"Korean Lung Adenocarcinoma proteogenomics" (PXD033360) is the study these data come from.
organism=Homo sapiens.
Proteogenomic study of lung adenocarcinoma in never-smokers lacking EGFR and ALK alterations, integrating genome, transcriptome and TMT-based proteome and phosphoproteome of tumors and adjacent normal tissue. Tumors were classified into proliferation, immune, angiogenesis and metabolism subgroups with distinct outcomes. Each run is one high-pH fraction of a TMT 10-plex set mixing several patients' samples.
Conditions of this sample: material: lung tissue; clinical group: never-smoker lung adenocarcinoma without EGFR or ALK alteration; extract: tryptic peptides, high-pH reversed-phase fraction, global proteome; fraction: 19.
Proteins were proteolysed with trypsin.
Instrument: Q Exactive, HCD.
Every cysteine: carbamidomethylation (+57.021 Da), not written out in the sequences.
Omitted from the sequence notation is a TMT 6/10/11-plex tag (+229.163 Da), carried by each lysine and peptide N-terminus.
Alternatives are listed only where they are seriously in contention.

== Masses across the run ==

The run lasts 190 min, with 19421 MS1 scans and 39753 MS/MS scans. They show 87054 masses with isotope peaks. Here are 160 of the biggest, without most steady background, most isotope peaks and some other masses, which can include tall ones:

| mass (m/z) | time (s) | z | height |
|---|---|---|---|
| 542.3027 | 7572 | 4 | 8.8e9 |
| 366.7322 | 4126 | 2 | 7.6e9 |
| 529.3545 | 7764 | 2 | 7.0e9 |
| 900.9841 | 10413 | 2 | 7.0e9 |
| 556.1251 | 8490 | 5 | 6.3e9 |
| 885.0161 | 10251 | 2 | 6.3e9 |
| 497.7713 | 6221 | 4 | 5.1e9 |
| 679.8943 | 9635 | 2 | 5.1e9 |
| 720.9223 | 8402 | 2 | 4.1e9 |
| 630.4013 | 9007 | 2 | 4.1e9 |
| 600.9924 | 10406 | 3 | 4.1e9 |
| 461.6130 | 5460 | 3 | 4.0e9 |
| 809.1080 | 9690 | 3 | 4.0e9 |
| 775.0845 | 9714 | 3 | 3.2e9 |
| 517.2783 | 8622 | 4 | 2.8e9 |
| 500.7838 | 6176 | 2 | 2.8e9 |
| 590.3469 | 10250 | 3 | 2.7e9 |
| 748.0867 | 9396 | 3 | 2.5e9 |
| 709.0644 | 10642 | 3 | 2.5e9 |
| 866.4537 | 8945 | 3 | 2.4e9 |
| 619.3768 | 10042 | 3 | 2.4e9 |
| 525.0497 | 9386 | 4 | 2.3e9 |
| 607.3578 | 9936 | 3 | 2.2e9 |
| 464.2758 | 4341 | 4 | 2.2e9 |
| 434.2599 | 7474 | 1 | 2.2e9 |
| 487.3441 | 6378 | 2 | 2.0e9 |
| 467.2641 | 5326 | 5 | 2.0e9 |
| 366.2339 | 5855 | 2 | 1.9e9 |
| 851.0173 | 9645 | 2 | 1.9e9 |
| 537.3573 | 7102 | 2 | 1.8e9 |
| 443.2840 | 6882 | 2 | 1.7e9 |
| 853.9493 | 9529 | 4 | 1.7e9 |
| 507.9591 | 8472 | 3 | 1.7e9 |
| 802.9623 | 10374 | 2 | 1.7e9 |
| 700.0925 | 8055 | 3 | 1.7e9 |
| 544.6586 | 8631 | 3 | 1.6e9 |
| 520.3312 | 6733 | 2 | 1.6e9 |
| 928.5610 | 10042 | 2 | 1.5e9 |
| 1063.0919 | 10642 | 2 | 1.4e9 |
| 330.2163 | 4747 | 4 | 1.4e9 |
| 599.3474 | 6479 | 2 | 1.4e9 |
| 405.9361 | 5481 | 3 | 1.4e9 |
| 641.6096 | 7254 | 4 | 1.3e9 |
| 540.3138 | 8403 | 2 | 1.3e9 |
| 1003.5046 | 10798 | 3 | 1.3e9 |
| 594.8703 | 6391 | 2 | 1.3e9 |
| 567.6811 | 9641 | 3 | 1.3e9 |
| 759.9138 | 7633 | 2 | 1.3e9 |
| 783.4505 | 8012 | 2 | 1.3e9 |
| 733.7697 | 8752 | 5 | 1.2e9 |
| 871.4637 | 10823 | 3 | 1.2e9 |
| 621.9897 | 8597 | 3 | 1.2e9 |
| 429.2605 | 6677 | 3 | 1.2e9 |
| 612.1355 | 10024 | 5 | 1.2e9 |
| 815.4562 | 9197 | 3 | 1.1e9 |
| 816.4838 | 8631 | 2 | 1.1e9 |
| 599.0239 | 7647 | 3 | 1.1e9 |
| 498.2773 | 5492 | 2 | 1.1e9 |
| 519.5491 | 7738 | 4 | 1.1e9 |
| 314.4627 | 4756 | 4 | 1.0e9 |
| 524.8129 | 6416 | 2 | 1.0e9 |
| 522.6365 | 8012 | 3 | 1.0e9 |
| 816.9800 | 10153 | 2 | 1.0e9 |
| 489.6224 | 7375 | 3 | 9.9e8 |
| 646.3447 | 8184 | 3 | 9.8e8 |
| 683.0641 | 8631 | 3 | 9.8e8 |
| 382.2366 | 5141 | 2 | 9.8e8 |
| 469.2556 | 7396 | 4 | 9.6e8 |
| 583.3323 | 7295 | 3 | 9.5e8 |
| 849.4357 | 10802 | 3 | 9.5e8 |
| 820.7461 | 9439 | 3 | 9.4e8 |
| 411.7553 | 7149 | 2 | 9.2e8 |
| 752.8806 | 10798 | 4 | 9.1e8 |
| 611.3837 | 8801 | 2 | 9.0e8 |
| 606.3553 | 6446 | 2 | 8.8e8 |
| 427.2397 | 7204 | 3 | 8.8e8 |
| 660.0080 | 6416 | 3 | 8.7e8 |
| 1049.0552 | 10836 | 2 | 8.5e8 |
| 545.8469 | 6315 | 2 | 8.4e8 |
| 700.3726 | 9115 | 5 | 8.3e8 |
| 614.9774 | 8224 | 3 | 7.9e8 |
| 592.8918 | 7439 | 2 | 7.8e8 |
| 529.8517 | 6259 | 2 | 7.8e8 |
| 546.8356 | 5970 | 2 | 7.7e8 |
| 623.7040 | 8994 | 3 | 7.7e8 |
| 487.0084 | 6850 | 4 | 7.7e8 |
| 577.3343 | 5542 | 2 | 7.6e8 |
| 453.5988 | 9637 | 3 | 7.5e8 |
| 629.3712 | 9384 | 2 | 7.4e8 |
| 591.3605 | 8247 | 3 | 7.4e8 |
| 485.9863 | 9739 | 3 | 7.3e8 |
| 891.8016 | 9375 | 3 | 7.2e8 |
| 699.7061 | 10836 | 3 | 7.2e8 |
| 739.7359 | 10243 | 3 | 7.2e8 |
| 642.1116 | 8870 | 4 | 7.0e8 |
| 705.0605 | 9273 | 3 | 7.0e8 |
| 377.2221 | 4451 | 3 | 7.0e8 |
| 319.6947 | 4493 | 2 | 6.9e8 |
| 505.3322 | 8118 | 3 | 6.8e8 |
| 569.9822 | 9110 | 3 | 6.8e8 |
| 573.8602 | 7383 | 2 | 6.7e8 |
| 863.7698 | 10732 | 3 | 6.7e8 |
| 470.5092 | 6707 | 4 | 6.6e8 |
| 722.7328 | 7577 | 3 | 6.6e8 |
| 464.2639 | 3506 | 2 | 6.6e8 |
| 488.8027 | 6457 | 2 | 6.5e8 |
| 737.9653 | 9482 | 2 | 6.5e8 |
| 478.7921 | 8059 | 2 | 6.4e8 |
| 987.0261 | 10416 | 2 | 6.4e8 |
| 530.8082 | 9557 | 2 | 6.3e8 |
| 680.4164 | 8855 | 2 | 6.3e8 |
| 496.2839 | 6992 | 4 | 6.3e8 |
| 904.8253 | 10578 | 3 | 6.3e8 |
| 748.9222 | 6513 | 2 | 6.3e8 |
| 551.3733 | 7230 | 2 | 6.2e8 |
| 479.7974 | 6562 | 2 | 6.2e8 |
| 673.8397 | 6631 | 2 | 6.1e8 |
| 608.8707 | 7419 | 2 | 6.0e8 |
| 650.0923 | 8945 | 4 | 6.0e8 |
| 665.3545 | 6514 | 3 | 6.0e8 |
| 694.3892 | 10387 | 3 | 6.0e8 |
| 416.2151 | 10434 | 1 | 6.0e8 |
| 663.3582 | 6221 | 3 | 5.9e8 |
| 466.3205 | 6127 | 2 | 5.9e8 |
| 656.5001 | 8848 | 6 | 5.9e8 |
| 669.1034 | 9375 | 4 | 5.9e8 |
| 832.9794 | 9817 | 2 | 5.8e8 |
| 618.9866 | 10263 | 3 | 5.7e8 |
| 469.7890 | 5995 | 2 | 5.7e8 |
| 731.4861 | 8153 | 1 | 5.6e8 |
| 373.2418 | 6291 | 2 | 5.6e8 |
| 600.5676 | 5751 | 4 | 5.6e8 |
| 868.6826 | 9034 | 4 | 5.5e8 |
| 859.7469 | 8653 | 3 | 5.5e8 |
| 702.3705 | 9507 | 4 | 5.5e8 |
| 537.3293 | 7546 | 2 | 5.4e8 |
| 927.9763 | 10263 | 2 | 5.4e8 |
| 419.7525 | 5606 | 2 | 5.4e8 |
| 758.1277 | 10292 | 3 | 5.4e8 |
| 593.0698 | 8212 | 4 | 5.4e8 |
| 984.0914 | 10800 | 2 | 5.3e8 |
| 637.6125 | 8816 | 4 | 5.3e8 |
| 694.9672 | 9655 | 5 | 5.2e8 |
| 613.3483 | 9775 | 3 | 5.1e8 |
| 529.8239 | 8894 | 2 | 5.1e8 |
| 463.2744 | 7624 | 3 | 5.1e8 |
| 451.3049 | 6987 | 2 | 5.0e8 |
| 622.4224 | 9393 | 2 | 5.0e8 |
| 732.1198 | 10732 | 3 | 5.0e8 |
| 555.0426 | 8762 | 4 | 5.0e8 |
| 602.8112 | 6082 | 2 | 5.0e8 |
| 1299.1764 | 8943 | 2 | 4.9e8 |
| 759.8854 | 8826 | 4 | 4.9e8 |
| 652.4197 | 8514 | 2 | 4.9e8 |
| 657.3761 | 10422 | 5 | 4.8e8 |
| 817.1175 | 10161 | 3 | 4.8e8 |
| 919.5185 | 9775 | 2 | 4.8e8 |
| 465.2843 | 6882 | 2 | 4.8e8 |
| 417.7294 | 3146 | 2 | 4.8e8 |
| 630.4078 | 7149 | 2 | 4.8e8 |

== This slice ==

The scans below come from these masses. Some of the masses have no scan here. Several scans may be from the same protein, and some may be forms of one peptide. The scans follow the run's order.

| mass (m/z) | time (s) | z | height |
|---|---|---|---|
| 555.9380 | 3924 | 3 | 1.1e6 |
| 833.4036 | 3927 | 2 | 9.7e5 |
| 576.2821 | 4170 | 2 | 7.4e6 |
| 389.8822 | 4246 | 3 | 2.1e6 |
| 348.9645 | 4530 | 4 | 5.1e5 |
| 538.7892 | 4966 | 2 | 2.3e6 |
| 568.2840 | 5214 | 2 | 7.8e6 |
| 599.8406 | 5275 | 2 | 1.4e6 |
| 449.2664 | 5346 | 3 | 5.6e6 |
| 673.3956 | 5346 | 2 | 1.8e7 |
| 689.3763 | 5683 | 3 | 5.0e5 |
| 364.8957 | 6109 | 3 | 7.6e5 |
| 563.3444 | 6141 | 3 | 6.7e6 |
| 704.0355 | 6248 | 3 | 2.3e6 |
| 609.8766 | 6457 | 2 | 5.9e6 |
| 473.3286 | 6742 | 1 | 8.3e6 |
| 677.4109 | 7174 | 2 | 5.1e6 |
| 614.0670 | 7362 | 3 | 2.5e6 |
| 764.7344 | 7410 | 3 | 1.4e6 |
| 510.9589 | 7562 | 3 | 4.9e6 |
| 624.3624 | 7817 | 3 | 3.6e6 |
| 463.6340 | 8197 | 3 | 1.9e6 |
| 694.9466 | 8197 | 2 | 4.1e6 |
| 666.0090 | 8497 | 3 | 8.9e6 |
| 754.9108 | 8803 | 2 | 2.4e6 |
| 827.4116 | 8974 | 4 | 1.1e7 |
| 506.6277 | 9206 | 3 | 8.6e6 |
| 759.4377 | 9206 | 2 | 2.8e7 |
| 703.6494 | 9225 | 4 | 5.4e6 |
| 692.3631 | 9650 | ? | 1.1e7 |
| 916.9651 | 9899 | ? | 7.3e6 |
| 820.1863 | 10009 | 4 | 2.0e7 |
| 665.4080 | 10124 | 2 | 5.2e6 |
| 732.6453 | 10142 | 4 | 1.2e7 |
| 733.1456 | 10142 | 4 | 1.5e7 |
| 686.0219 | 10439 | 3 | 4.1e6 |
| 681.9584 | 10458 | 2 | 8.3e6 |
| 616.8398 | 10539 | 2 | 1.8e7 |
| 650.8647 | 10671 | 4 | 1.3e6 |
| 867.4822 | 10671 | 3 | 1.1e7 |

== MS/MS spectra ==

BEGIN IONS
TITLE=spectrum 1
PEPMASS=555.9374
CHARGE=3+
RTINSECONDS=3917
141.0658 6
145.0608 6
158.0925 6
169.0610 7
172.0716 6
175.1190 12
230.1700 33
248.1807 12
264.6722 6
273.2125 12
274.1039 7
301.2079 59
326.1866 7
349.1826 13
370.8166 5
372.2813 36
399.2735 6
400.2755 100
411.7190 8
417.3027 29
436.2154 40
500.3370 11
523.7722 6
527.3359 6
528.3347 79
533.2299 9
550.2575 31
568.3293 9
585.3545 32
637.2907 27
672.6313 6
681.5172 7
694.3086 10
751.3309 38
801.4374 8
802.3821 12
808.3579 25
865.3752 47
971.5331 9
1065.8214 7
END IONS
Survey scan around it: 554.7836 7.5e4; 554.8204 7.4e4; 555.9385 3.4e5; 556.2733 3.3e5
Labelled peaks:
400.2755	b2
528.3347	b3
301.2079	b1
865.3752	y10
436.2154	y4
751.3309	y8
372.2813	a2
230.1700	cleaved tag
585.3545	b4
550.2575	y5
637.2907	y6
808.3579	y9
349.1826	y3
175.1190	y1
273.2125	a1
500.3370	a3
694.3086	y7
533.2299	y5-17
568.3293	b4-17
801.4374	b6
274.1039	int. GTD
158.0925	y1-17
145.0608	int. GS
172.0716	int. GGG
Possible peptides:
#1 AVQGTDGGGGSNSSSR | almost certain, 99%

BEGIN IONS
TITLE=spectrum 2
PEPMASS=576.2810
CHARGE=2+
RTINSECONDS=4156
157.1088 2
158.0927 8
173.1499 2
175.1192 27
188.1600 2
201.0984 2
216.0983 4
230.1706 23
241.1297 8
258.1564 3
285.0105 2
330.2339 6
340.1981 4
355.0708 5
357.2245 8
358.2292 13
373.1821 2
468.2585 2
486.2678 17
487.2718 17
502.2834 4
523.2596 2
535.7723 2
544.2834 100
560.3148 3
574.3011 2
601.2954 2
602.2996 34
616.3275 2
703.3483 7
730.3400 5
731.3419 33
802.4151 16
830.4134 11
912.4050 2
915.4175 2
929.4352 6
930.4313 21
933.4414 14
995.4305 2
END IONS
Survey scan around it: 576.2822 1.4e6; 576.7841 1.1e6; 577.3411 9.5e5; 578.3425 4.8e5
Labelled peaks:
544.2834	parent-64(2+)
602.2996	b3
731.3419	b4
175.1192	y1
230.1706	cleaved tag
487.2718	b2
486.2678	y4-64
802.4151	a5
358.2292	b1
830.4134	b5
158.0927	y1-17
357.2245	y3-64
703.3483	a4
330.2339	a1
730.3400	y6-64
258.1564	y2-64
601.2954	y5-64
157.1088	y1-18
574.3011	a3
Possible peptides:
#1 QEDEVM(ox)R | almost certain, 98%

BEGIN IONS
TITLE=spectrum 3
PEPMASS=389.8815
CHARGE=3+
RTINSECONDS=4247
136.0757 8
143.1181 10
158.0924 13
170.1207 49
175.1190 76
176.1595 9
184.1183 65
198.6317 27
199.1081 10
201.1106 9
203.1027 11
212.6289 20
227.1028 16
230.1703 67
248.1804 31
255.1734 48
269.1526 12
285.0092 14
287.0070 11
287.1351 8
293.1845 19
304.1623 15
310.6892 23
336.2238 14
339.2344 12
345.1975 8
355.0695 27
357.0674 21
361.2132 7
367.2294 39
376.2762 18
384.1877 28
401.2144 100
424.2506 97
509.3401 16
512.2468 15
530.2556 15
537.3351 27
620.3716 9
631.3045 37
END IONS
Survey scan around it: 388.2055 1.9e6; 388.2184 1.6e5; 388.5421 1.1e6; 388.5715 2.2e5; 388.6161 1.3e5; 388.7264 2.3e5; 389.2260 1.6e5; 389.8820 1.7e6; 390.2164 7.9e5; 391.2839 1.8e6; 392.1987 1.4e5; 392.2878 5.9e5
Labelled peaks:
401.2144	y3
424.2506	b2
175.1190	y1
230.1703	cleaved tag
184.1183	b1(2+)
367.2294	b1
631.3045	y5
384.1877	y3-17
537.3351	b3
310.6892	b4-18(2+)
212.6289	b2(2+)
509.3401	a3
227.1028	int. EP
304.1623	y2
512.2468	y4-18
530.2556	y4
158.0924	y1-17
339.2344	a1
199.1081	int. EP-28
620.3716	b4-18
201.1106	y3(2+)
287.1351	y2-17
Possible peptides:
#1 HGLTEPER | almost certain, 99%

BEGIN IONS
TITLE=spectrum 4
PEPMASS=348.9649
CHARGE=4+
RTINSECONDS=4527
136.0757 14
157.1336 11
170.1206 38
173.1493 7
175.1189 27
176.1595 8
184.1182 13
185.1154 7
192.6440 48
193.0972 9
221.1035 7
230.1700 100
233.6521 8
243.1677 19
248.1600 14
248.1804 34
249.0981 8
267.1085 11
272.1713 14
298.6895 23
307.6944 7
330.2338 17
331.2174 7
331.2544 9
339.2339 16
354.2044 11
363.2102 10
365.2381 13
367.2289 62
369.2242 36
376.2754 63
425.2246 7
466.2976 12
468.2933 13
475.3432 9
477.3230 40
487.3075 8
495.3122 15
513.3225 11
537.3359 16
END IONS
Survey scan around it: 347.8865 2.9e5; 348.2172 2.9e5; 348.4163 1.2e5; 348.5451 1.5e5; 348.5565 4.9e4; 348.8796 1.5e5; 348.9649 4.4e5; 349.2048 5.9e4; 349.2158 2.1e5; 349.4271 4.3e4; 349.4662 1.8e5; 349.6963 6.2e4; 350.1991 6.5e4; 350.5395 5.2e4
Labelled peaks:
230.1700	cleaved tag
376.2754	y1
367.2289	b1
477.3230	y2
298.6895	y3-18(2+)
339.2339	a1
537.3359	b3
184.1182	b1(2+)
466.2976	b2
363.2102	y4-18(2+)
233.6521	b2(2+)
307.6944	y3(2+)
Possible peptides:
#1 HVAIEHTK | almost certain, 99%

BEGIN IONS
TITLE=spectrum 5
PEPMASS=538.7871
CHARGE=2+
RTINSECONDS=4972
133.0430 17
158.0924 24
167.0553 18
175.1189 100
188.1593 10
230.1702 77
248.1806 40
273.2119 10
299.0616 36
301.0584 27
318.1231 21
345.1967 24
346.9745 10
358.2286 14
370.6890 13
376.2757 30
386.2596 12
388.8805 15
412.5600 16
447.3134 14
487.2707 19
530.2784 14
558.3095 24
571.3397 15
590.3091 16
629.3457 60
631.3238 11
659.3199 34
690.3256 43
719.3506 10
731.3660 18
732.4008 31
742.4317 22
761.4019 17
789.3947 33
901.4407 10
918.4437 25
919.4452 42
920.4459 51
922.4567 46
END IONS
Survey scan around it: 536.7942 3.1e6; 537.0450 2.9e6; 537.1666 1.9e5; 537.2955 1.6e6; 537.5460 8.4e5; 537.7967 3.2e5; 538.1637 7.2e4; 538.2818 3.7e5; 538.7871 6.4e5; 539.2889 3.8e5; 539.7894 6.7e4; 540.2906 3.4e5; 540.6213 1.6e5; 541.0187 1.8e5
Labelled peaks:
175.1189	y1
230.1702	cleaved tag
629.3457	b4
558.3095	b3
158.0924	y1-17
742.4317	b5
318.1231	y2-17
487.2707	b2
133.0430	C(cam) immonium
590.3091	y5
530.2784	parent-17(2+)
358.2286	b1
719.3506	y6
Possible peptides:
#1 QEAALCR | almost certain, 99%

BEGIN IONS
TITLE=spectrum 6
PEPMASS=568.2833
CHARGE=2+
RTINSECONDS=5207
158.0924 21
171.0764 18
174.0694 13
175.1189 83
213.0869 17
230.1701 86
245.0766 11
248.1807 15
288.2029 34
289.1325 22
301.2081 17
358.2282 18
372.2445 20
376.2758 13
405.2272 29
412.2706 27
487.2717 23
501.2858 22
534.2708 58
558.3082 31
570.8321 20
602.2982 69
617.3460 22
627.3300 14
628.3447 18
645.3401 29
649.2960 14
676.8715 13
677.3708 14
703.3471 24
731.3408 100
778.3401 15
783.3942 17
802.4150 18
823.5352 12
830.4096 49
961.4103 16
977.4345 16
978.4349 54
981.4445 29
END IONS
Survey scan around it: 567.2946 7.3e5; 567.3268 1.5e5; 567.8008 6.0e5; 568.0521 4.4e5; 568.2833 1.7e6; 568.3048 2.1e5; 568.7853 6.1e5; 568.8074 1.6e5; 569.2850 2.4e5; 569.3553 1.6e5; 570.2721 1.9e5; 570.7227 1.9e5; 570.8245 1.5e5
Relative to scan 2, this peptide measures about 16.00 Da lighter. Shared peaks include that scan's b1, b2, b3, b4, b5 and y1.
Labelled peaks:
731.3408	b4
230.1701	cleaved tag
175.1189	y1
602.2982	b3
534.2708	y4
830.4096	b5
405.2272	y3
703.3471	a4
487.2717	b2
289.1325	y2-17
158.0924	y1-17
802.4150	a5
358.2282	b1
778.3401	y6
649.2960	y5
245.0766	int. ED
Possible peptides:
#1 QEDEVMR | almost certain, 99%

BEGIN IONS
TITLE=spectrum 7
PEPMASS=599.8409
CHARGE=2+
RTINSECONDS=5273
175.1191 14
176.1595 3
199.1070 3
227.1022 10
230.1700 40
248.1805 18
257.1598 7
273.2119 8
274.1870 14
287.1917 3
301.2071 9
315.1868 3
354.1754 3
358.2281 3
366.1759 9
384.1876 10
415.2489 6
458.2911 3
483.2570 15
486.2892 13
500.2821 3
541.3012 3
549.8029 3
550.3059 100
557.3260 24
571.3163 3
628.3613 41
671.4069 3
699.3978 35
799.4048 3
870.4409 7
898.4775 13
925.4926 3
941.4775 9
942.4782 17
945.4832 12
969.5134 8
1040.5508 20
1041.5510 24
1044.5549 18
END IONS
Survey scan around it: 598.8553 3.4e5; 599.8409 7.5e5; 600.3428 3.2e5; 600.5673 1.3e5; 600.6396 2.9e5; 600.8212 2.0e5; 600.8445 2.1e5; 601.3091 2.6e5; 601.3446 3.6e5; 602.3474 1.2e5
Labelled peaks:
628.3613	b6
230.1700	cleaved tag
699.3978	b7
557.3260	b5
483.2570	y4-17
274.1870	y2
898.4775	y10
486.2892	b4
301.2071	b1
273.2119	a1
257.1598	y2-17
415.2489	b3
500.2821	y4
925.4926	b9
541.3012	b10(2+)
571.3163	y5
358.2281	b2
458.2911	a4
671.4069	a7
Possible peptides:
#1 AGGAAAAPERV | almost certain, 99%

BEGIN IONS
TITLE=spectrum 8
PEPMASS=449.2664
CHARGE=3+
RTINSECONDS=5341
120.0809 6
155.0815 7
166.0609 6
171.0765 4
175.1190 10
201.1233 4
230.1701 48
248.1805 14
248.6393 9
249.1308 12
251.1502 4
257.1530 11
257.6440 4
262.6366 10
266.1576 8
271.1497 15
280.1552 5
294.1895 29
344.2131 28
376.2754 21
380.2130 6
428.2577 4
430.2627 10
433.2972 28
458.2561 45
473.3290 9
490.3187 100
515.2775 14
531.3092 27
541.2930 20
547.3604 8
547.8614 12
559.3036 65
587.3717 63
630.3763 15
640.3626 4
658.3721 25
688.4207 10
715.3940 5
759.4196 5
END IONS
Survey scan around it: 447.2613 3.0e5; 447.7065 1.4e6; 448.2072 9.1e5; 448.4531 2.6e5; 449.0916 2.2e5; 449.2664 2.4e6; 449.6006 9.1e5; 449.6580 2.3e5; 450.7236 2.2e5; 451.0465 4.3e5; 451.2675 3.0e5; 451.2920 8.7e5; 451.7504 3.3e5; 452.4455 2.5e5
Labelled peaks:
490.3187	y3
559.3036	b3
587.3717	y4
230.1701	cleaved tag
458.2561	b2
294.1895	y4(2+)
433.2972	y2
344.2131	b1
531.3092	a3
658.3721	b4
376.2754	y1
541.2930	b3-18
630.3763	a4
430.2627	a2
688.4207	y5
155.0815	int. PG
759.4196	b5
640.3626	b4-18
201.1233	int. TV
Possible peptides:
#1 NNTVTPGGK | almost certain, 99%

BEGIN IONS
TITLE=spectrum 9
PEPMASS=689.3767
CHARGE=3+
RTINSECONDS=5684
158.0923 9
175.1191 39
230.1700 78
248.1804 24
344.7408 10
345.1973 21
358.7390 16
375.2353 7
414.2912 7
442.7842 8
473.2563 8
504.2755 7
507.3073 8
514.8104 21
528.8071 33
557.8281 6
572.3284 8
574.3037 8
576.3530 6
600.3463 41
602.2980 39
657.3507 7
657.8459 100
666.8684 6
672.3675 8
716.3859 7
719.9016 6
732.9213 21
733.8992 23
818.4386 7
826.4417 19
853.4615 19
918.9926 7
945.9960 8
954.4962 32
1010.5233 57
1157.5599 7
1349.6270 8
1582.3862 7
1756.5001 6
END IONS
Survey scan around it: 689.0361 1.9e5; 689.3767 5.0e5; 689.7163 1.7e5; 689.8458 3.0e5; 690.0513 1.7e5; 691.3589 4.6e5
Labelled peaks:
230.1700	cleaved tag
1010.5233	y10
600.3463	y6
175.1191	y1
602.2980	b3
528.8071	b5(2+)
733.8992	b9(2+)
345.1973	b1
732.9213	y12(2+)
853.4615	b12(2+)
826.4417	y8
158.0923	y1-17
473.2563	b2
574.3037	a3
Possible peptides:
#1 DQEPKPSPEPAAVSR | highly likely, 90%

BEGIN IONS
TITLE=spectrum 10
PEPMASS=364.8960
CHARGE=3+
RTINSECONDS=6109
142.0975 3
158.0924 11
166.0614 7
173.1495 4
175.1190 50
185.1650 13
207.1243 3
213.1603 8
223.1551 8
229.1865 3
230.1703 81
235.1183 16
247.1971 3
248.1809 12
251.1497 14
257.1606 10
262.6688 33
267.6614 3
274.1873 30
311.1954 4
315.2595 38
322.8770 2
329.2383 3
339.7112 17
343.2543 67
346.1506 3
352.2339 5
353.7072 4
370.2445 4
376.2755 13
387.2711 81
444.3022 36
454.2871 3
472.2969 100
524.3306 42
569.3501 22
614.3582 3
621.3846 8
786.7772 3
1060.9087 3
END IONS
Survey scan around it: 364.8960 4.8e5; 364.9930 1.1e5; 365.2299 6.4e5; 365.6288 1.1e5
Labelled peaks:
472.2969	b2
387.2711	y3
230.1703	cleaved tag
343.2543	b1
175.1190	y1
524.3306	y4
315.2595	a1
444.3022	a2
262.6688	y4(2+)
274.1873	y2
569.3501	b3
235.1183	int. PH
251.1497	int. HL
185.1650	int. LV-28
158.0924	y1-17
257.1606	y2-17
223.1551	int. HL-28
621.3846	y5
213.1603	int. LV
370.2445	y3-17
311.1954	y5(2+)
353.7072	b4(2+)
207.1243	int. PH-28
454.2871	b2-18
Possible peptides:
#1 LEPHLVR | almost certain, 99%

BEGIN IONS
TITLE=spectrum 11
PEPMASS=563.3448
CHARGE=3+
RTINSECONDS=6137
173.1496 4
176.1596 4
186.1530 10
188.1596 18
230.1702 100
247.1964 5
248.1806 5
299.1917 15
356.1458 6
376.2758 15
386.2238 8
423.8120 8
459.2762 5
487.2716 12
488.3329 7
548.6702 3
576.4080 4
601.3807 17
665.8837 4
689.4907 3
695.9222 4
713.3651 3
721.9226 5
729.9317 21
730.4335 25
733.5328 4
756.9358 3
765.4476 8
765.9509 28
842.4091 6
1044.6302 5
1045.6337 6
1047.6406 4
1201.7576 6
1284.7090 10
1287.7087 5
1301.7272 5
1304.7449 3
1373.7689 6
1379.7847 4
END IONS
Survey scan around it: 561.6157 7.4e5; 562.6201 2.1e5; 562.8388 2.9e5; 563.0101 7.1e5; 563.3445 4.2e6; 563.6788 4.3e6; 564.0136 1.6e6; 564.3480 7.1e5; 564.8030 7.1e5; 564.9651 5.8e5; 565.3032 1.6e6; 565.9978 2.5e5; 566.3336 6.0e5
Labelled peaks:
230.1702	cleaved tag
601.3807	y6(2+)
376.2758	y1
487.2716	b2
423.8120	y3(2+)
488.3329	y4(2+)
842.4091	b5
356.1458	int. EPE
1201.7576	y6
459.2762	a2
733.5328	y2
713.3651	b4
Possible peptides:
#1 QEPEELKK | almost certain, 99%

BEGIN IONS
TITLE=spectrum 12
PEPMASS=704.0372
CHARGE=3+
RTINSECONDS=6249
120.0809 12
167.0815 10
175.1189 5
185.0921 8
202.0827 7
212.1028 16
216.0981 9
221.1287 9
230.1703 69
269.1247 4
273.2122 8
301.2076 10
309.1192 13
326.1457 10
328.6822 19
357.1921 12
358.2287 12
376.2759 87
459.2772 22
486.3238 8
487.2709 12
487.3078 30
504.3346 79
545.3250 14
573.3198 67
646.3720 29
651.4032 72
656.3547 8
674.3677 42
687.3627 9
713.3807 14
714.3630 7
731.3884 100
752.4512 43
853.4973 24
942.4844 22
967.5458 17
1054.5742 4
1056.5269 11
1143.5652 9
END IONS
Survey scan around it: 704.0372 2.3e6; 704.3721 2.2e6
Labelled peaks:
731.3884	b6
376.2759	y1
504.3346	y2
651.4032	y3
230.1703	cleaved tag
573.3198	b4
752.4512	y4
674.3677	b5
487.3078	y2-17
646.3720	a5
853.4973	y5
459.2772	b3
942.4844	b8
967.5458	y6
212.1028	int. PN
545.3250	a4
713.3807	b6-18
120.0809	F immonium
358.2287	b2
1056.5269	b9
301.2076	b1
326.1457	int. PNN
216.0981	int. TN
1143.5652	b10
486.3238	y2-18
656.3547	b5-18
273.2122	a1
202.0827	int. NS
714.3630	b6-17
269.1247	int. GPN
1054.5742	y7
Possible peptides:
#1 AGTNTGPNNSNTTFQK | almost certain, 99%

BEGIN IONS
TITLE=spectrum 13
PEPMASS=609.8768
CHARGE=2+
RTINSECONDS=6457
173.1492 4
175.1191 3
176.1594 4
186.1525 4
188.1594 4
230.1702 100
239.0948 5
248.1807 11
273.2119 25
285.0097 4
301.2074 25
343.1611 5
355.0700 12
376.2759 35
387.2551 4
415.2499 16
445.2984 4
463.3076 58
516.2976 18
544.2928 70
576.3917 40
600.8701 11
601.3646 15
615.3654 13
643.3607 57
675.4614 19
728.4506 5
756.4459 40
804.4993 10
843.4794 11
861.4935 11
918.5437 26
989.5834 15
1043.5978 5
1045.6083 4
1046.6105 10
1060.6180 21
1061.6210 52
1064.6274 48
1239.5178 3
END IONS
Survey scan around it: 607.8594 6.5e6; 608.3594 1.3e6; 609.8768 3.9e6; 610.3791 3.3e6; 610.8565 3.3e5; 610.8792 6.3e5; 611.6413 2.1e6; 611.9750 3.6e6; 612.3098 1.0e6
Labelled peaks:
230.1702	cleaved tag
544.2928	b3
463.3076	y2
643.3607	b4
756.4459	b5
576.3917	y3
376.2759	y1
918.5437	y6
301.2074	b1
273.2119	a1
675.4614	y4
516.2976	a3
415.2499	b2
601.3646	parent-17(2+)
615.3654	a4
600.8701	parent-18(2+)
843.4794	b6
804.4993	y5
728.4506	a5
343.1611	int. NEV
387.2551	a2
445.2984	y2-18
Possible peptides:
#1 ANEVISK | almost certain, 99%

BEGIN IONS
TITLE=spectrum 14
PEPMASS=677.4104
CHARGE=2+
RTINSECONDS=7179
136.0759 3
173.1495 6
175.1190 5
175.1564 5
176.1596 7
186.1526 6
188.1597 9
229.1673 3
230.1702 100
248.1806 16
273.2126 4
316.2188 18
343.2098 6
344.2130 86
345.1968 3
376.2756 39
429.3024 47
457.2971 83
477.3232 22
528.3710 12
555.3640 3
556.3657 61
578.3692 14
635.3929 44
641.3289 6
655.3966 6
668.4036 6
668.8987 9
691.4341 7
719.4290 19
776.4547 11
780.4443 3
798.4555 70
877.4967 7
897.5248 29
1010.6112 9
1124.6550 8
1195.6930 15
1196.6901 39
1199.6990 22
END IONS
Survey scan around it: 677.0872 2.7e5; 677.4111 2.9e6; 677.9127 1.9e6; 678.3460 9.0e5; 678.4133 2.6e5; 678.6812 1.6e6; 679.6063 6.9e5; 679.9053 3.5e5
Labelled peaks:
230.1702	cleaved tag
344.2130	b1
457.2971	b2
798.4555	y5
556.3657	b3
429.3024	a2
635.3929	y4
376.2756	y1
897.5248	y6
477.3232	y2
719.4290	b4
316.2188	a1
578.3692	y3
528.3710	a3
776.4547	b5
1010.6112	y7
668.8987	parent-17(2+)
691.4341	a4
877.4967	b6
668.4036	parent-18(2+)
136.0759	Y immonium
780.4443	y5-18
Possible peptides:
#1 NLVYGTTK | almost certain, 99%

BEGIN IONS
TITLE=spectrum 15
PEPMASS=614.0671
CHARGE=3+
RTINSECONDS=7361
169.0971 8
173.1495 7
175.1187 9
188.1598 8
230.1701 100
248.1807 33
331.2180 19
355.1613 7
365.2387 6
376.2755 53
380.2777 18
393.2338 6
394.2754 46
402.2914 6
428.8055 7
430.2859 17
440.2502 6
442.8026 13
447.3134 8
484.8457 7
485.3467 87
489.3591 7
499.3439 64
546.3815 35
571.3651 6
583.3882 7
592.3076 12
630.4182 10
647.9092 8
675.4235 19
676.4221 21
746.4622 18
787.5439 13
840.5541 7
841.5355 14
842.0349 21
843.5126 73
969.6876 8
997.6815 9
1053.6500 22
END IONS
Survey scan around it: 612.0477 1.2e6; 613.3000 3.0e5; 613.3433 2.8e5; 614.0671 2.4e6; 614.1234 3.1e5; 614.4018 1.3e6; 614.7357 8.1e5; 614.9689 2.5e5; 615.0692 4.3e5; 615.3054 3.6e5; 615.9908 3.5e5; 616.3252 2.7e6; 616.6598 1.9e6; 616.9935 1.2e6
Labelled peaks:
230.1701	cleaved tag
843.5126	y6
499.3439	b5(2+)
376.2755	y1
394.2754	b3(2+)
546.3815	y3
1053.6500	y8
676.4221	b9(2+)
675.4235	y4
331.2180	b1
746.4622	y5
430.2859	b2
787.5439	b3
442.8026	b4(2+)
997.6815	b5
647.9092	b8(2+)
169.0971	int. PA
969.6876	a5
355.1613	int. PAEG
583.3882	b7(2+)
489.3591	y2
402.2914	a2
Possible peptides:
#1 TVKPIPAEGIK | almost certain, 99%

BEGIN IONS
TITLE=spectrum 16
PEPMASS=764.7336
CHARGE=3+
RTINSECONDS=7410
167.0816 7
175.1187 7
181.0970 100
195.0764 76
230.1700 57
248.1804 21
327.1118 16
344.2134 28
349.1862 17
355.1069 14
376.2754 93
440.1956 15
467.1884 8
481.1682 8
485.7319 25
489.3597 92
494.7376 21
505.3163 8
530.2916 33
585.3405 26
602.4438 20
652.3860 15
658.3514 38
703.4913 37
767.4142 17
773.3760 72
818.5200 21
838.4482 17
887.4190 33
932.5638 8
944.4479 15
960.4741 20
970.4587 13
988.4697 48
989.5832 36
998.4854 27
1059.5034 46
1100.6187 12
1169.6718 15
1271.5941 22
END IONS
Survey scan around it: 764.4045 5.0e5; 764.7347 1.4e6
Labelled peaks:
376.2754	y1
489.3597	y2
773.3760	b4
230.1700	cleaved tag
988.4697	b6
1059.5034	b7
658.3514	b3
703.4913	y4
989.5832	y7
887.4190	b5
530.2916	b2
344.2134	b1
818.5200	y5
960.4741	a6
602.4438	y3
1169.6718	y9-64
970.4587	b6-18
932.5638	y6
Possible peptides:
#1 NWQDNTAPM(ox)GNDTILK | highly likely, 90%

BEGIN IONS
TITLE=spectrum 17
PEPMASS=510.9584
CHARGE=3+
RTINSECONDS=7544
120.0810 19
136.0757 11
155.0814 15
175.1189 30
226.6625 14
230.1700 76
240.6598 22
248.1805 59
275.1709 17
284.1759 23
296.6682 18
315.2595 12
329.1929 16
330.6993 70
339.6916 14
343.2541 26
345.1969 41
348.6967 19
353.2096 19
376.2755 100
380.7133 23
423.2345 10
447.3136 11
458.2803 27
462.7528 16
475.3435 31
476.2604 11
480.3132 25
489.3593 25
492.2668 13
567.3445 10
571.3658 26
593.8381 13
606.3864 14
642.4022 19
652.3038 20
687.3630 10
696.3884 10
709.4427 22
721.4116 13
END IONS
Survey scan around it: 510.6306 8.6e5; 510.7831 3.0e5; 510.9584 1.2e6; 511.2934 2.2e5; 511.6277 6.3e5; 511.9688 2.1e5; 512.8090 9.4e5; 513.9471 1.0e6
Labelled peaks:
230.1700	cleaved tag
345.1969	b1
175.1189	y1
458.2803	b2
571.3658	b3
380.7133	y6(2+)
642.4022	b4
120.0810	F immonium
329.1929	y3
593.8381	y10(2+)
476.2604	y4
Possible peptides:
#1 DLLAEQRFPGR | almost certain, 99%

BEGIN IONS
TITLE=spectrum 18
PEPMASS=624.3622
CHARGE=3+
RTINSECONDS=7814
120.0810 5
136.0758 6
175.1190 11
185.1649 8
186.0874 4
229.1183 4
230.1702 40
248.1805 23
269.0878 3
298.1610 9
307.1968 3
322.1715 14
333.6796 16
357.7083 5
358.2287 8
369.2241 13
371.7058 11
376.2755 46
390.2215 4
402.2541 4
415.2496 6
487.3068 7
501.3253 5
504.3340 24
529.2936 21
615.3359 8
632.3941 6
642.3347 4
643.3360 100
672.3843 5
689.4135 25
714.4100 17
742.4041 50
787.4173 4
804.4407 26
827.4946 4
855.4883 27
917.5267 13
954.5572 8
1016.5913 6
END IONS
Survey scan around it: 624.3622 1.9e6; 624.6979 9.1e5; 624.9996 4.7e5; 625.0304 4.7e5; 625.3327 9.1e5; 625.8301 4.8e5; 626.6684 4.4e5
Labelled peaks:
643.3360	b5
742.4041	b6
376.2755	y1
230.1702	cleaved tag
855.4883	b7
804.4407	y5
689.4135	y4
504.3340	y2
529.2936	b4
714.4100	a6
917.5267	y6
954.5572	b8
358.2287	b2
487.3068	y2-17
1016.5913	y7
415.2496	b3
632.3941	y3
672.3843	y4-17
186.0874	int. GQ
827.4946	a7
787.4173	y5-17
229.1183	int. ID
Possible peptides:
#1 GAGNNVLVIDGQQK | almost certain, 99%

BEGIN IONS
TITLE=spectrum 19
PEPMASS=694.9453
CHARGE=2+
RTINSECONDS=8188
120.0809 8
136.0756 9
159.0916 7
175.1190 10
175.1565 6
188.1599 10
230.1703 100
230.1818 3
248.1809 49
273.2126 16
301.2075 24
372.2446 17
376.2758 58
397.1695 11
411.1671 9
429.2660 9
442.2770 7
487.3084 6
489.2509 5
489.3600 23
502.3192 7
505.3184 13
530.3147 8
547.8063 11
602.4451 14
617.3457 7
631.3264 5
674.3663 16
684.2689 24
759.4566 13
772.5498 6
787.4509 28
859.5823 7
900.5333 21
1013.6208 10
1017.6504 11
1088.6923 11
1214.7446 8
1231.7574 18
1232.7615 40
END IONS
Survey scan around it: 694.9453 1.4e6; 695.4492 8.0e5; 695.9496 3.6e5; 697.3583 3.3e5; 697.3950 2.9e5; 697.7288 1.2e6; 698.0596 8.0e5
Labelled peaks:
230.1703	cleaved tag
376.2758	y1
787.4509	b7
301.2075	b1
489.3600	y2
900.5333	b8
372.2446	b2
674.3663	b6
273.2126	a1
602.4451	y3
759.4566	a7
1088.6923	y9
1017.6504	y8
1013.6208	b9
429.2660	b3
530.3147	b4
859.5823	y6
502.3192	a4
617.3457	b5
772.5498	y5
Possible peptides:
#1 AAGTSGLILK | almost certain, 99%

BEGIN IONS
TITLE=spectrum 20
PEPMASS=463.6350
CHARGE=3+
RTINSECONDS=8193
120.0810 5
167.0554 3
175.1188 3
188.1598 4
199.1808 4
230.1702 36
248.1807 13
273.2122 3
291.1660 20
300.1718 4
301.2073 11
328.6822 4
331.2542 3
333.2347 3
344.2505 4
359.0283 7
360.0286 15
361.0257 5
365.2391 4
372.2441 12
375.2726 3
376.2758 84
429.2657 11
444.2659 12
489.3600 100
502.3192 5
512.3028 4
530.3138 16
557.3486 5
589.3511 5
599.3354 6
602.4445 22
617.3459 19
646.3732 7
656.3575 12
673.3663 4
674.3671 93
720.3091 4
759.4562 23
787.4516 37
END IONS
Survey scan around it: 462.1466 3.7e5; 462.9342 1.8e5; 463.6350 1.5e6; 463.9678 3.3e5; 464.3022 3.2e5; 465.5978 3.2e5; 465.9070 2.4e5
The same neutral mass as scan 19, in a different charge state and at about the same time. The peaks in common include that scan's b3, b4, b5, b6, b7, y1, y2 and y3.
Labelled peaks:
489.3600	y2
674.3671	b6
376.2758	y1
787.4516	b7
230.1702	cleaved tag
759.4562	a7
602.4445	y3
617.3459	b5
530.3138	b4
656.3575	b6-18
372.2441	b2
429.2657	b3
301.2073	b1
646.3732	a6
599.3354	b5-18
589.3511	a5
502.3192	a4
344.2505	a2
512.3028	b4-18
273.2122	a1
Possible peptides:
#1 AAGTSGLILK | almost certain, 99%

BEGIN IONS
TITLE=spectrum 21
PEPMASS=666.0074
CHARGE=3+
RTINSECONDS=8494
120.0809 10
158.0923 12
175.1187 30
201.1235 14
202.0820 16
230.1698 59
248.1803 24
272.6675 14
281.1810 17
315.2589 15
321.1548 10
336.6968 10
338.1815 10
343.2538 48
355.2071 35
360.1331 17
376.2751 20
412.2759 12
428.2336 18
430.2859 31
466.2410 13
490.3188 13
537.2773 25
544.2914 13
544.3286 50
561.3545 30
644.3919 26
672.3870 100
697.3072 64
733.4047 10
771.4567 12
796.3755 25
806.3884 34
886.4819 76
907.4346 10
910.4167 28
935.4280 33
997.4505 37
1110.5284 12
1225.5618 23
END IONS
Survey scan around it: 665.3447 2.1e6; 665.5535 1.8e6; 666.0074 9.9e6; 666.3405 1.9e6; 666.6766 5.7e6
Labelled peaks:
672.3870	b4
886.4819	b6
697.3072	y5
230.1698	cleaved tag
544.3286	b3
343.2538	b1
997.4505	y8
430.2859	b2
175.1187	y1
910.4167	y7
644.3919	a4
796.3755	y6
537.2773	y4
1225.5618	y10
360.1331	int. CAQ
202.0820	int. SN
315.2589	a1
201.1235	int. LS
466.2410	y3
771.4567	b5
1110.5284	y9
412.2759	b2-18
158.0923	y1-17
338.1815	y2
321.1548	y2-17
Possible peptides:
#1 ISNQVDLSNVCAQYR | almost certain, 99%

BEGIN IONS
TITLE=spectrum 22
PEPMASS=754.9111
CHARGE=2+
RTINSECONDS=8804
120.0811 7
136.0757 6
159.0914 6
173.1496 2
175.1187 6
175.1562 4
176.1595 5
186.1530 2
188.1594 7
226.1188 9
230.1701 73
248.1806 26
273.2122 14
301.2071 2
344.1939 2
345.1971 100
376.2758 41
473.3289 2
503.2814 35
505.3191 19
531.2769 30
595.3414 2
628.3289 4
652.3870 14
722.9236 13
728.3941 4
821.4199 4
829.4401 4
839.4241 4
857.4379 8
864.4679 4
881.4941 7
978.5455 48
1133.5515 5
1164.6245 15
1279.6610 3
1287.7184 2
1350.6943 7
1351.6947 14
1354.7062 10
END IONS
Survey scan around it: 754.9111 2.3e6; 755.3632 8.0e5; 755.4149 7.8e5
Labelled peaks:
345.1971	b1
230.1701	cleaved tag
978.5455	y6
376.2758	y1
503.2814	a2
531.2769	b2
505.3191	y2
1164.6245	y7
652.3870	y3
226.1188	int. PQ
857.4379	b5
881.4941	y5
120.0811	F immonium
159.0914	W immonium
1133.5515	b7
628.3289	b3
864.4679	y5-17
829.4401	a5
839.4241	b5-18
Possible peptides:
#1 DWPQTFEK | almost certain, 99%

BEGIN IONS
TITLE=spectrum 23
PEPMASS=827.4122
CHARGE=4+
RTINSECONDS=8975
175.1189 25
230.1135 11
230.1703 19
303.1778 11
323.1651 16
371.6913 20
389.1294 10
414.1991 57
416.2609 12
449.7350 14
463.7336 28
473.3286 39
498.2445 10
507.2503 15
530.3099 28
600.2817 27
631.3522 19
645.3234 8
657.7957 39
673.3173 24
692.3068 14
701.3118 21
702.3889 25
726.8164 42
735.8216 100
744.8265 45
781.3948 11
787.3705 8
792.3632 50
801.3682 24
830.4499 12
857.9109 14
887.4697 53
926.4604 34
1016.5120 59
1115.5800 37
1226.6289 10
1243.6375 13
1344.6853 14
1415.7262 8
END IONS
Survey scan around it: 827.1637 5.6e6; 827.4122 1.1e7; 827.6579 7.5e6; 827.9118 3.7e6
Labelled peaks:
1016.5120	y9
414.1991	int. QVEG
887.4697	y8
1115.5800	y10
926.4604	b7-64
530.3099	y4
175.1189	y1
702.3889	y6
673.3173	b4-64
631.3522	y5
230.1703	cleaved tag
1344.6853	y12
1243.6375	y11
416.2609	y3
830.4499	y7
303.1778	y2
389.1294	int. SGED
1415.7262	y13
Possible peptides:
#1 EAM(ox)CPGVSGEDSSLLLATQVEGQATNLQR | highly likely, 90%

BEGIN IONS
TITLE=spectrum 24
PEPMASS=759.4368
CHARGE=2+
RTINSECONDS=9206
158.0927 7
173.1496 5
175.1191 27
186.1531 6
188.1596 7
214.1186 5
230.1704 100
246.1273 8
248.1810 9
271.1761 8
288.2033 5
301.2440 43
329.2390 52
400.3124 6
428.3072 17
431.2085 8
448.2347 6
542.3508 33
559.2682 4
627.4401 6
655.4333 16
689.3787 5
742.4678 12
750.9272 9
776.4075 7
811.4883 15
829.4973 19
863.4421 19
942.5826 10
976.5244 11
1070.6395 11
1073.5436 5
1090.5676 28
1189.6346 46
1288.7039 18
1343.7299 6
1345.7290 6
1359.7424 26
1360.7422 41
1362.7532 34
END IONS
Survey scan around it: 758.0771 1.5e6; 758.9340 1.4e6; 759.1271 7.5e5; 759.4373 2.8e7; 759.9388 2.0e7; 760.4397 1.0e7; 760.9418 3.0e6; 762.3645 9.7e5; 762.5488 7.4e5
Labelled peaks:
230.1704	cleaved tag
329.2390	b1
1189.6346	y10
301.2440	a1
542.3508	b3
1090.5676	y9
175.1191	y1
829.4973	b6
863.4421	y7
428.3072	b2
655.4333	b4
811.4883	b6-18
742.4678	b5
1070.6395	b8
976.5244	y8
942.5826	b7
750.9272	parent-17(2+)
431.2085	y3-17
271.1761	y2-17
158.0927	y1-17
776.4075	y6
627.4401	a4
448.2347	y3
400.3124	a2
1073.5436	y9-17
214.1186	int. VN
288.2033	y2
689.3787	y5
559.2682	y4-17
Possible peptides:
#1 VVNISSLQCLR | almost certain, 99%

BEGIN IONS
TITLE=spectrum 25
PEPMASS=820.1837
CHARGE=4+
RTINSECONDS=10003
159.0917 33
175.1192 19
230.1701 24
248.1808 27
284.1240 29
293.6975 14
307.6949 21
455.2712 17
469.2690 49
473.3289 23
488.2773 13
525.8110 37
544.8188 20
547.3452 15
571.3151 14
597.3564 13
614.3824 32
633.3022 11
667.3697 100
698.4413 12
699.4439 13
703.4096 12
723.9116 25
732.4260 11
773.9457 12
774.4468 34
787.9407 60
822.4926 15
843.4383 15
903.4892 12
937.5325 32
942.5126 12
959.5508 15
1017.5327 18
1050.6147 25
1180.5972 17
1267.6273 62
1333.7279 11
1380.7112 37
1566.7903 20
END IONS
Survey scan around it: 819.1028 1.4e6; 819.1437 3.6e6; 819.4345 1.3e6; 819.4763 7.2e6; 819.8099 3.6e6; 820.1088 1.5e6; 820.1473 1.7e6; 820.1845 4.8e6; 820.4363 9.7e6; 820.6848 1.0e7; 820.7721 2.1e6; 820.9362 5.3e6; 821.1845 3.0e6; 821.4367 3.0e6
Labelled peaks:
667.3697	b10(2+)
1267.6273	y11
787.9407	b12(2+)
469.2690	b6(2+)
525.8110	b7(2+)
1380.7112	y12
774.4468	y7
159.0917	W immonium
937.5325	b6
614.3824	b3
284.1240	int. PAD
1050.6147	b7
723.9116	b11(2+)
230.1701	cleaved tag
307.6949	b3(2+)
1566.7903	y13
175.1192	y1
1017.5327	y9
1180.5972	y10
571.3151	b13(3+)
597.3564	b3-17
703.4096	y6
903.4892	y8
1333.7279	b10
Possible peptides:
#1 RVEPPELPADLQHWISYNEASSQLLR | almost certain, 99%

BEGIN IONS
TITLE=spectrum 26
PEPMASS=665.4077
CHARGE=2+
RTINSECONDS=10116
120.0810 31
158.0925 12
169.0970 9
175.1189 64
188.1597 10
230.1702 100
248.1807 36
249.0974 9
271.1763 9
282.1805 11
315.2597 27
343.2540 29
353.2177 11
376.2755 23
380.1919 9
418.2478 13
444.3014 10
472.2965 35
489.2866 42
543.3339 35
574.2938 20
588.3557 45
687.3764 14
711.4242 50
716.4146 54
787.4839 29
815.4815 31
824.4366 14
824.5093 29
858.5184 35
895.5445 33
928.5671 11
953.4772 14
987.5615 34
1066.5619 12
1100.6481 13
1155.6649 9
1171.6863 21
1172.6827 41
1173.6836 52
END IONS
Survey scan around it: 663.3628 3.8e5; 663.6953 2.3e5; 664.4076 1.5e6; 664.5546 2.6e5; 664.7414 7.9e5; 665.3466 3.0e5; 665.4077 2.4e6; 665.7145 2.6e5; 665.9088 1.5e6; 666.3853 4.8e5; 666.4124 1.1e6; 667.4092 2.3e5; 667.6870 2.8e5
Labelled peaks:
230.1702	cleaved tag
175.1189	y1
711.4242	b5
489.2866	y4-17
543.3339	b3
472.2965	b2
858.5184	y8
987.5615	y9
895.5445	b7
120.0810	F immonium
824.5093	b6
343.2540	b1
787.4839	y7
315.2597	a1
418.2478	y3-17
158.0925	y1-17
353.2177	int. APAL
282.1805	int. PAL
444.3014	a2
271.1763	y2-17
169.0970	int. AP
Possible peptides:
#1 IEAPALAFLR | almost certain, 99%

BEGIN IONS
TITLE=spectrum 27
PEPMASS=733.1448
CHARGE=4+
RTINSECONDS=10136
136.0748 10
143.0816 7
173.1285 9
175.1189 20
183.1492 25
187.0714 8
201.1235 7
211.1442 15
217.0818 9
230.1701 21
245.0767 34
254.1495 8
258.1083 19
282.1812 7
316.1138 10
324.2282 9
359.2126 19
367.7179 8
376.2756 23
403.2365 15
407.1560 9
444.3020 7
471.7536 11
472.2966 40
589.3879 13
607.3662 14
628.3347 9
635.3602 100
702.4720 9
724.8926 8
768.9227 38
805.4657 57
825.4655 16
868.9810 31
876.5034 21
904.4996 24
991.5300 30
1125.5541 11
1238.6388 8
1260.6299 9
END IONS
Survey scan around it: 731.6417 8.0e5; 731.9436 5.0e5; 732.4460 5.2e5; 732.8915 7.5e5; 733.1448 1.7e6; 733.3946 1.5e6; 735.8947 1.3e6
Labelled peaks:
635.3602	b3
805.4657	b5
472.2966	b2
768.9227	y14(2+)
245.0767	int. DE
868.9810	y16(2+)
991.5300	b7
183.1492	int. PI-28
904.4996	y17(2+)
876.5034	b6
230.1701	cleaved tag
175.1189	y1
359.2126	b1
258.1083	int. AAD
825.4655	y15(2+)
211.1442	int. PI
607.3662	a3
1125.5541	y10-17
471.7536	y8(2+)
136.0748	Y immonium
316.1138	int. ADE
628.3347	y11(2+)
1260.6299	b10-18
217.0818	int. DE-28
324.2282	int. PIL
173.1285	int. SI-28
187.0714	int. AD
1238.6388	y11-17
724.8926	y13-17(2+)
444.3020	a2
201.1235	int. SI
143.0816	int. AA
282.1812	int. IAP
Possible peptides:
#1 ELYVAADEASIAPILAEAQAHFGRR selected as M+2 | almost certain, 99%

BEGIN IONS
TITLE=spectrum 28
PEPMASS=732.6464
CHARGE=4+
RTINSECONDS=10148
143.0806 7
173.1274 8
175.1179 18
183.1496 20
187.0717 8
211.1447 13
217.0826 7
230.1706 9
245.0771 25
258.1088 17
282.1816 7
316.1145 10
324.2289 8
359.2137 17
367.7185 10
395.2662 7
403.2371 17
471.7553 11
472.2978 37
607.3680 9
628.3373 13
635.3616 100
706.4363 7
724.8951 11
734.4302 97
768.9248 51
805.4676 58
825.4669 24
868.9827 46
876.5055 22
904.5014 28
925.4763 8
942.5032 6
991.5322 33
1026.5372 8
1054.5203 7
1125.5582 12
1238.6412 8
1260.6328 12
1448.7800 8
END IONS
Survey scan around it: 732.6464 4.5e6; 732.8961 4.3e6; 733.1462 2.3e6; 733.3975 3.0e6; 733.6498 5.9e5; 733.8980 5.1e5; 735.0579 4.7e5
Labelled peaks:
635.3616	b3
734.4302	b4
805.4676	b5
768.9248	y14(2+)
868.9827	y16(2+)
472.2978	b2
991.5322	b7
904.5014	y17(2+)
245.0771	int. DE
825.4669	y15(2+)
876.5055	b6
183.1496	int. PI-28
175.1179	y1
258.1088	int. AAD
359.2137	b1
211.1447	int. PI
628.3373	y11(2+)
1125.5582	y10-17
1260.6328	b10-18
471.7553	y8(2+)
724.8951	y13-17(2+)
316.1145	int. ADE
230.1706	cleaved tag
607.3680	a3
1238.6412	y11-17
925.4763	y8-17
324.2289	int. PIL
187.0717	int. AD
1026.5372	y19(2+)
1448.7800	y13-17
143.0806	int. AA
395.2662	int. IAPI
706.4363	a4
282.1816	int. IAP
1054.5203	y9-17
217.0826	int. DE-28
942.5032	y8
Possible peptides:
#1 ELYVAADEASIAPILAEAQAHFGRR | almost certain, 99%

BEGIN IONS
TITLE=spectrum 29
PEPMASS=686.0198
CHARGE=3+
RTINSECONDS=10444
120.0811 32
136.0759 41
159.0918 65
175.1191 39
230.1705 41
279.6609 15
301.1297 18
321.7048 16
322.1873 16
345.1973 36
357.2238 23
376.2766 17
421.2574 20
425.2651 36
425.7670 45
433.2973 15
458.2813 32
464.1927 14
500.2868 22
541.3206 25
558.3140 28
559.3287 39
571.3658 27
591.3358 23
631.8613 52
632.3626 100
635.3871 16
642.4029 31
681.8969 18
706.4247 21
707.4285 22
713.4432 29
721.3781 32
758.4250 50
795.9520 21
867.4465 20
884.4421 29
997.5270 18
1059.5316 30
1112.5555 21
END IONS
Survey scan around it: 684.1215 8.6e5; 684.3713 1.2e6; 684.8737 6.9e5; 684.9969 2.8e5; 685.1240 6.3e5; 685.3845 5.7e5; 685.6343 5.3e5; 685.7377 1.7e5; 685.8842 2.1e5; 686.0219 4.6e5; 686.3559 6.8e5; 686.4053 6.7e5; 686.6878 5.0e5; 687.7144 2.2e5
Labelled peaks:
159.0918	W immonium
758.4250	b5
136.0759	Y immonium
230.1705	cleaved tag
175.1191	y1
559.3287	b3
345.1973	b1
458.2813	b2
120.0811	F immonium
721.3781	y5
1059.5316	b7
884.4421	y6
558.3140	y4
541.3206	b3-18
1112.5555	y8
421.2574	y3
301.1297	int. YH
997.5270	y7
322.1873	y2
279.6609	y4(2+)
464.1927	int. YYH
Possible peptides:
#1 DLTQAWDLYYHVFR | almost certain, 99%

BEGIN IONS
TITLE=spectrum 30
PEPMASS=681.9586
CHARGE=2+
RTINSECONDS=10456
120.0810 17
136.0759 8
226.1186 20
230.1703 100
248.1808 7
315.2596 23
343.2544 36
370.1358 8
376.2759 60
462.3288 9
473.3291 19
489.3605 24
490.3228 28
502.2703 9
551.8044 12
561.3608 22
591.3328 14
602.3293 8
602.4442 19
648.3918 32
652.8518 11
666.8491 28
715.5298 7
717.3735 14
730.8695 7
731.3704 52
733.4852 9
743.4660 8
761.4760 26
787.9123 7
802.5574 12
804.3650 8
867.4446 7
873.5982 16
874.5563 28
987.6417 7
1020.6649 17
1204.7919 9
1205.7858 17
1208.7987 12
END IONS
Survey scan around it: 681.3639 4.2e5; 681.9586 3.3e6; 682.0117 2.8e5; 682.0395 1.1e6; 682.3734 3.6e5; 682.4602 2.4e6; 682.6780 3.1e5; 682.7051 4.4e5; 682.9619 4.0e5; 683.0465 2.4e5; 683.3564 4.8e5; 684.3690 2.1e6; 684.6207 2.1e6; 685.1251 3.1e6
Labelled peaks:
230.1703	cleaved tag
376.2759	y1
343.2544	b1
648.3918	b4
490.3228	b2
874.5563	b6
761.4760	b5
489.3605	y2
315.2596	a1
561.3608	b3
602.4442	y3
1020.6649	y7
120.0810	F immonium
873.5982	y6
802.5574	y5
462.3288	a2
733.4852	a5
743.4660	b5-18
715.5298	y4
987.6417	b7
Possible peptides:
#1 LFASLLIK | highly likely, 95%

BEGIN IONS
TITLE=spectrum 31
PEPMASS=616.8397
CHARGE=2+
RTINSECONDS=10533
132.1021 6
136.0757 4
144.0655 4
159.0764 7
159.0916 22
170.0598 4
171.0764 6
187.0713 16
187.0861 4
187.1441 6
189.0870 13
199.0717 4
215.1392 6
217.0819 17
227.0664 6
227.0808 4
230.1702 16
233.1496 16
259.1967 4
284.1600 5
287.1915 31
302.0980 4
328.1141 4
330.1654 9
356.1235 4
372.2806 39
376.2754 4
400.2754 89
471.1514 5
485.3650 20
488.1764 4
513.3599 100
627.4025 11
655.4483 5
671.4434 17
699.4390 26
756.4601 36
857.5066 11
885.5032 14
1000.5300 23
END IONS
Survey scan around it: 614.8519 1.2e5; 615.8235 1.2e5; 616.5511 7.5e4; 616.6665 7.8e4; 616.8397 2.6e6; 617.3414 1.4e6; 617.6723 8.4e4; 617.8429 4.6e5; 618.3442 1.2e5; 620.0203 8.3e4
Labelled peaks:
513.3599	b3
400.2754	b2
372.2806	a2
756.4601	b5
287.1915	b1
699.4390	b4
1000.5300	b7
159.0916	W immonium
485.3650	a3
217.0819	int. DT
671.4434	a4
187.0713	int. GE
233.1496	y2
230.1702	cleaved tag
885.5032	b6
189.0870	int. DT-28
857.5066	a6
330.1654	y3-18
159.0764	int. GE-28
132.1021	y1
215.1392	y2-18
199.0717	int. DT-18
488.1764	int. WGED
302.0980	int. GED
259.1967	a1
Possible peptides:
#1 GIIWGEDTL | almost certain, 99%

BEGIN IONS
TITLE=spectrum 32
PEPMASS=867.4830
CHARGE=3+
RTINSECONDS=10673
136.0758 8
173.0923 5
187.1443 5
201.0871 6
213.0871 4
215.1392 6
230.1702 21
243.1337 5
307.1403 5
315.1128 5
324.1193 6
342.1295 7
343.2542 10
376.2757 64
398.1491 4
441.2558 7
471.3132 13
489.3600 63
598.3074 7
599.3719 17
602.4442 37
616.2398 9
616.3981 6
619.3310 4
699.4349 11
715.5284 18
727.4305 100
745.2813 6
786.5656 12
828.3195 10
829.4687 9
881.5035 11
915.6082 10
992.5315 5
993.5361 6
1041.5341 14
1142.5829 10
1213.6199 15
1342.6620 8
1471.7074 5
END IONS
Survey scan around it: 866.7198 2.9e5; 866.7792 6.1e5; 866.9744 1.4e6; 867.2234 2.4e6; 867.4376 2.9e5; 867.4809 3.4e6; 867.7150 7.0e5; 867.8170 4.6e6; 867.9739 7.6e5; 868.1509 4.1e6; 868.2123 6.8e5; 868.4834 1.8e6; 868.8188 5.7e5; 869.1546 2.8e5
Labelled peaks:
727.4305	b4
376.2757	y1
489.3600	y2
602.4442	y3
230.1702	cleaved tag
715.5284	y4
599.3719	b3
1213.6199	b9
1041.5341	b7
471.3132	b2
786.5656	y5
881.5035	b6
699.4349	a4
1142.5829	b8
915.6082	y6
343.2542	b1
616.2398	int. PGCTAE
1342.6620	b10
215.1392	int. TL
201.0871	int. AE
315.1128	int. PGC
1471.7074	b11
992.5315	y16-18(2+)
187.1443	int. TL-28
173.0923	int. TA
243.1337	int. LE
Possible peptides:
#1 LQQQPGCTAEETLEALILK | almost certain, 99%

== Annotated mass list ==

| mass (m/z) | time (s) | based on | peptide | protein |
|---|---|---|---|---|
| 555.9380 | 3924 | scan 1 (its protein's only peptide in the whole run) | AVQGTDGGGGSNSSSR | OSBPL10 (rests on one peptide) |
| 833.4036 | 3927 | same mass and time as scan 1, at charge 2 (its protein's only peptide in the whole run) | AVQGTDGGGGSNSSSR | OSBPL10 (rests on one peptide) |
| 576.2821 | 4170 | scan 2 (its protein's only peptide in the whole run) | QEDEVM(ox)R | ARPC3 (rests on one peptide) |
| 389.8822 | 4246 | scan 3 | HGLTEPER | ARFGEF2 |
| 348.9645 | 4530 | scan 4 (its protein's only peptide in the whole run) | HVAIEHTK | ZNF639 (rests on one peptide) |
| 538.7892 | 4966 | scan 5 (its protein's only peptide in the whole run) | QEAALCR | WWTR1 (rests on one peptide) |
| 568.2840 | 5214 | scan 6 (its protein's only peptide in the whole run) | QEDEVMR | ARPC3 (rests on one peptide) |
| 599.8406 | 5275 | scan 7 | AGGAAAAPERV | PARP12 |
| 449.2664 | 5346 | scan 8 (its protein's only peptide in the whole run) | NNTVTPGGK | RPL35A (rests on one peptide) |
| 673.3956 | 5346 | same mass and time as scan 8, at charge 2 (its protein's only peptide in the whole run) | NNTVTPGGK | RPL35A (rests on one peptide) |
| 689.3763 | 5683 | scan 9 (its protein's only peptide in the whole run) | DQEPKPSPEPAAVSR | ZNF703 (rests on one peptide) |
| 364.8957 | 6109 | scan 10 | LEPHLVR | NUP155 |
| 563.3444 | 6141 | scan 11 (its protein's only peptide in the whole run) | QEPEELKK | ODAD4 (rests on one peptide) |
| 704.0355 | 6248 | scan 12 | AGTNTGPNNSNTTFQK | BCLAF1 |
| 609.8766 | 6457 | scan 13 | ANEVISK | CCT8 |
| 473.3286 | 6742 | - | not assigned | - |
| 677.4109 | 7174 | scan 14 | NLVYGTTK | PARP12 |
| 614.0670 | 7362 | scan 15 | TVKPIPAEGIK | AHR |
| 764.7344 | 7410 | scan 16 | NWQDNTAPM(ox)GNDTILK | AHR |
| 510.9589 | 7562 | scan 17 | DLLAEQRFPGR | THEM6 |
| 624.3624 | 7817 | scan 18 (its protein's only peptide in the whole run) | GAGNNVLVIDGQQK | ZMYM2 (rests on one peptide) |
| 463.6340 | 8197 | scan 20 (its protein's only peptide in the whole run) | AAGTSGLILK | ITPKA (rests on one peptide) |
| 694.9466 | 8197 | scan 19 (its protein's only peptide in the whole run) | AAGTSGLILK | ITPKA (rests on one peptide) |
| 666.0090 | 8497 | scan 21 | ISNQVDLSNVCAQYR | NUP155 |
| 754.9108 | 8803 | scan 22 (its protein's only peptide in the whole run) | DWPQTFEK | TRAPPC9 (rests on one peptide) |
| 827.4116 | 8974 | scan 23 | EAM(ox)CPGVSGEDSSLLLATQVEGQATNLQR | JUP |
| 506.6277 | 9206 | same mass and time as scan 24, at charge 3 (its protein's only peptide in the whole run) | VVNISSLQCLR | CBR3 (rests on one peptide) |
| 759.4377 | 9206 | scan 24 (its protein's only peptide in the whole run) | VVNISSLQCLR | CBR3 (rests on one peptide) |
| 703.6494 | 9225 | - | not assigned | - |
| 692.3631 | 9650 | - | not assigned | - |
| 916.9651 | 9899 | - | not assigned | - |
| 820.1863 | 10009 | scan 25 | RVEPPELPADLQHWISYNEASSQLLR | THEM6 |
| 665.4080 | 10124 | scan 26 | IEAPALAFLR | LRRC8A |
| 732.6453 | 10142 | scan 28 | ELYVAADEASIAPILAEAQAHFGRR | FLAD1 |
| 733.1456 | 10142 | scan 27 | ELYVAADEASIAPILAEAQAHFGRR selected as M+2 | FLAD1 |
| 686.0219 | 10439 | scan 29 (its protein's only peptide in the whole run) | DLTQAWDLYYHVFR | MTOR (rests on one peptide) |
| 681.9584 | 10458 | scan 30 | LFASLLIK | ARFGEF2 (or a close relative) |
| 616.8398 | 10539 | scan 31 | GIIWGEDTL | CYCS |
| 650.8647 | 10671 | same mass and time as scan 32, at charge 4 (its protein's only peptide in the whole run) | LQQQPGCTAEETLEALILK | POLR3A (rests on one peptide) |
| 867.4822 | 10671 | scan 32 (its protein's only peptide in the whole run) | LQQQPGCTAEETLEALILK | POLR3A (rests on one peptide) |

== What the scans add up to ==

- Scans 3 and 30: 2 peptides of Brefeldin A-inhibited guanine nucleotide-exchange protein 2 (ARFGEF2, Q9Y6D5). These scans cover residues 308-315 and 1545-1552 of its 1785 residues. 1 of the peptides could also come from a close relative.
- Scans 7 and 14: 2 peptides of Protein mono-ADP-ribosyltransferase PARP12 (PARP12, Q9H0J9). These scans cover residues 55-65 and 447-454 of its 701 residues.
- Scans 10 and 21: 2 peptides of Nuclear pore complex protein Nup155 (NUP155, O75694). These scans cover residues 907-921 and 1060-1066 of its 1391 residues.
- Scans 15 and 16: 2 peptides of Aryl hydrocarbon receptor (AHR, P35869). These scans cover residues 22-32 and 495-510 of its 848 residues.
- Scans 17 and 25: 2 peptides of Protein THEM6 (THEM6, Q8WUY1). These scans cover residues 43-53 and 171-196 of its 208 residues.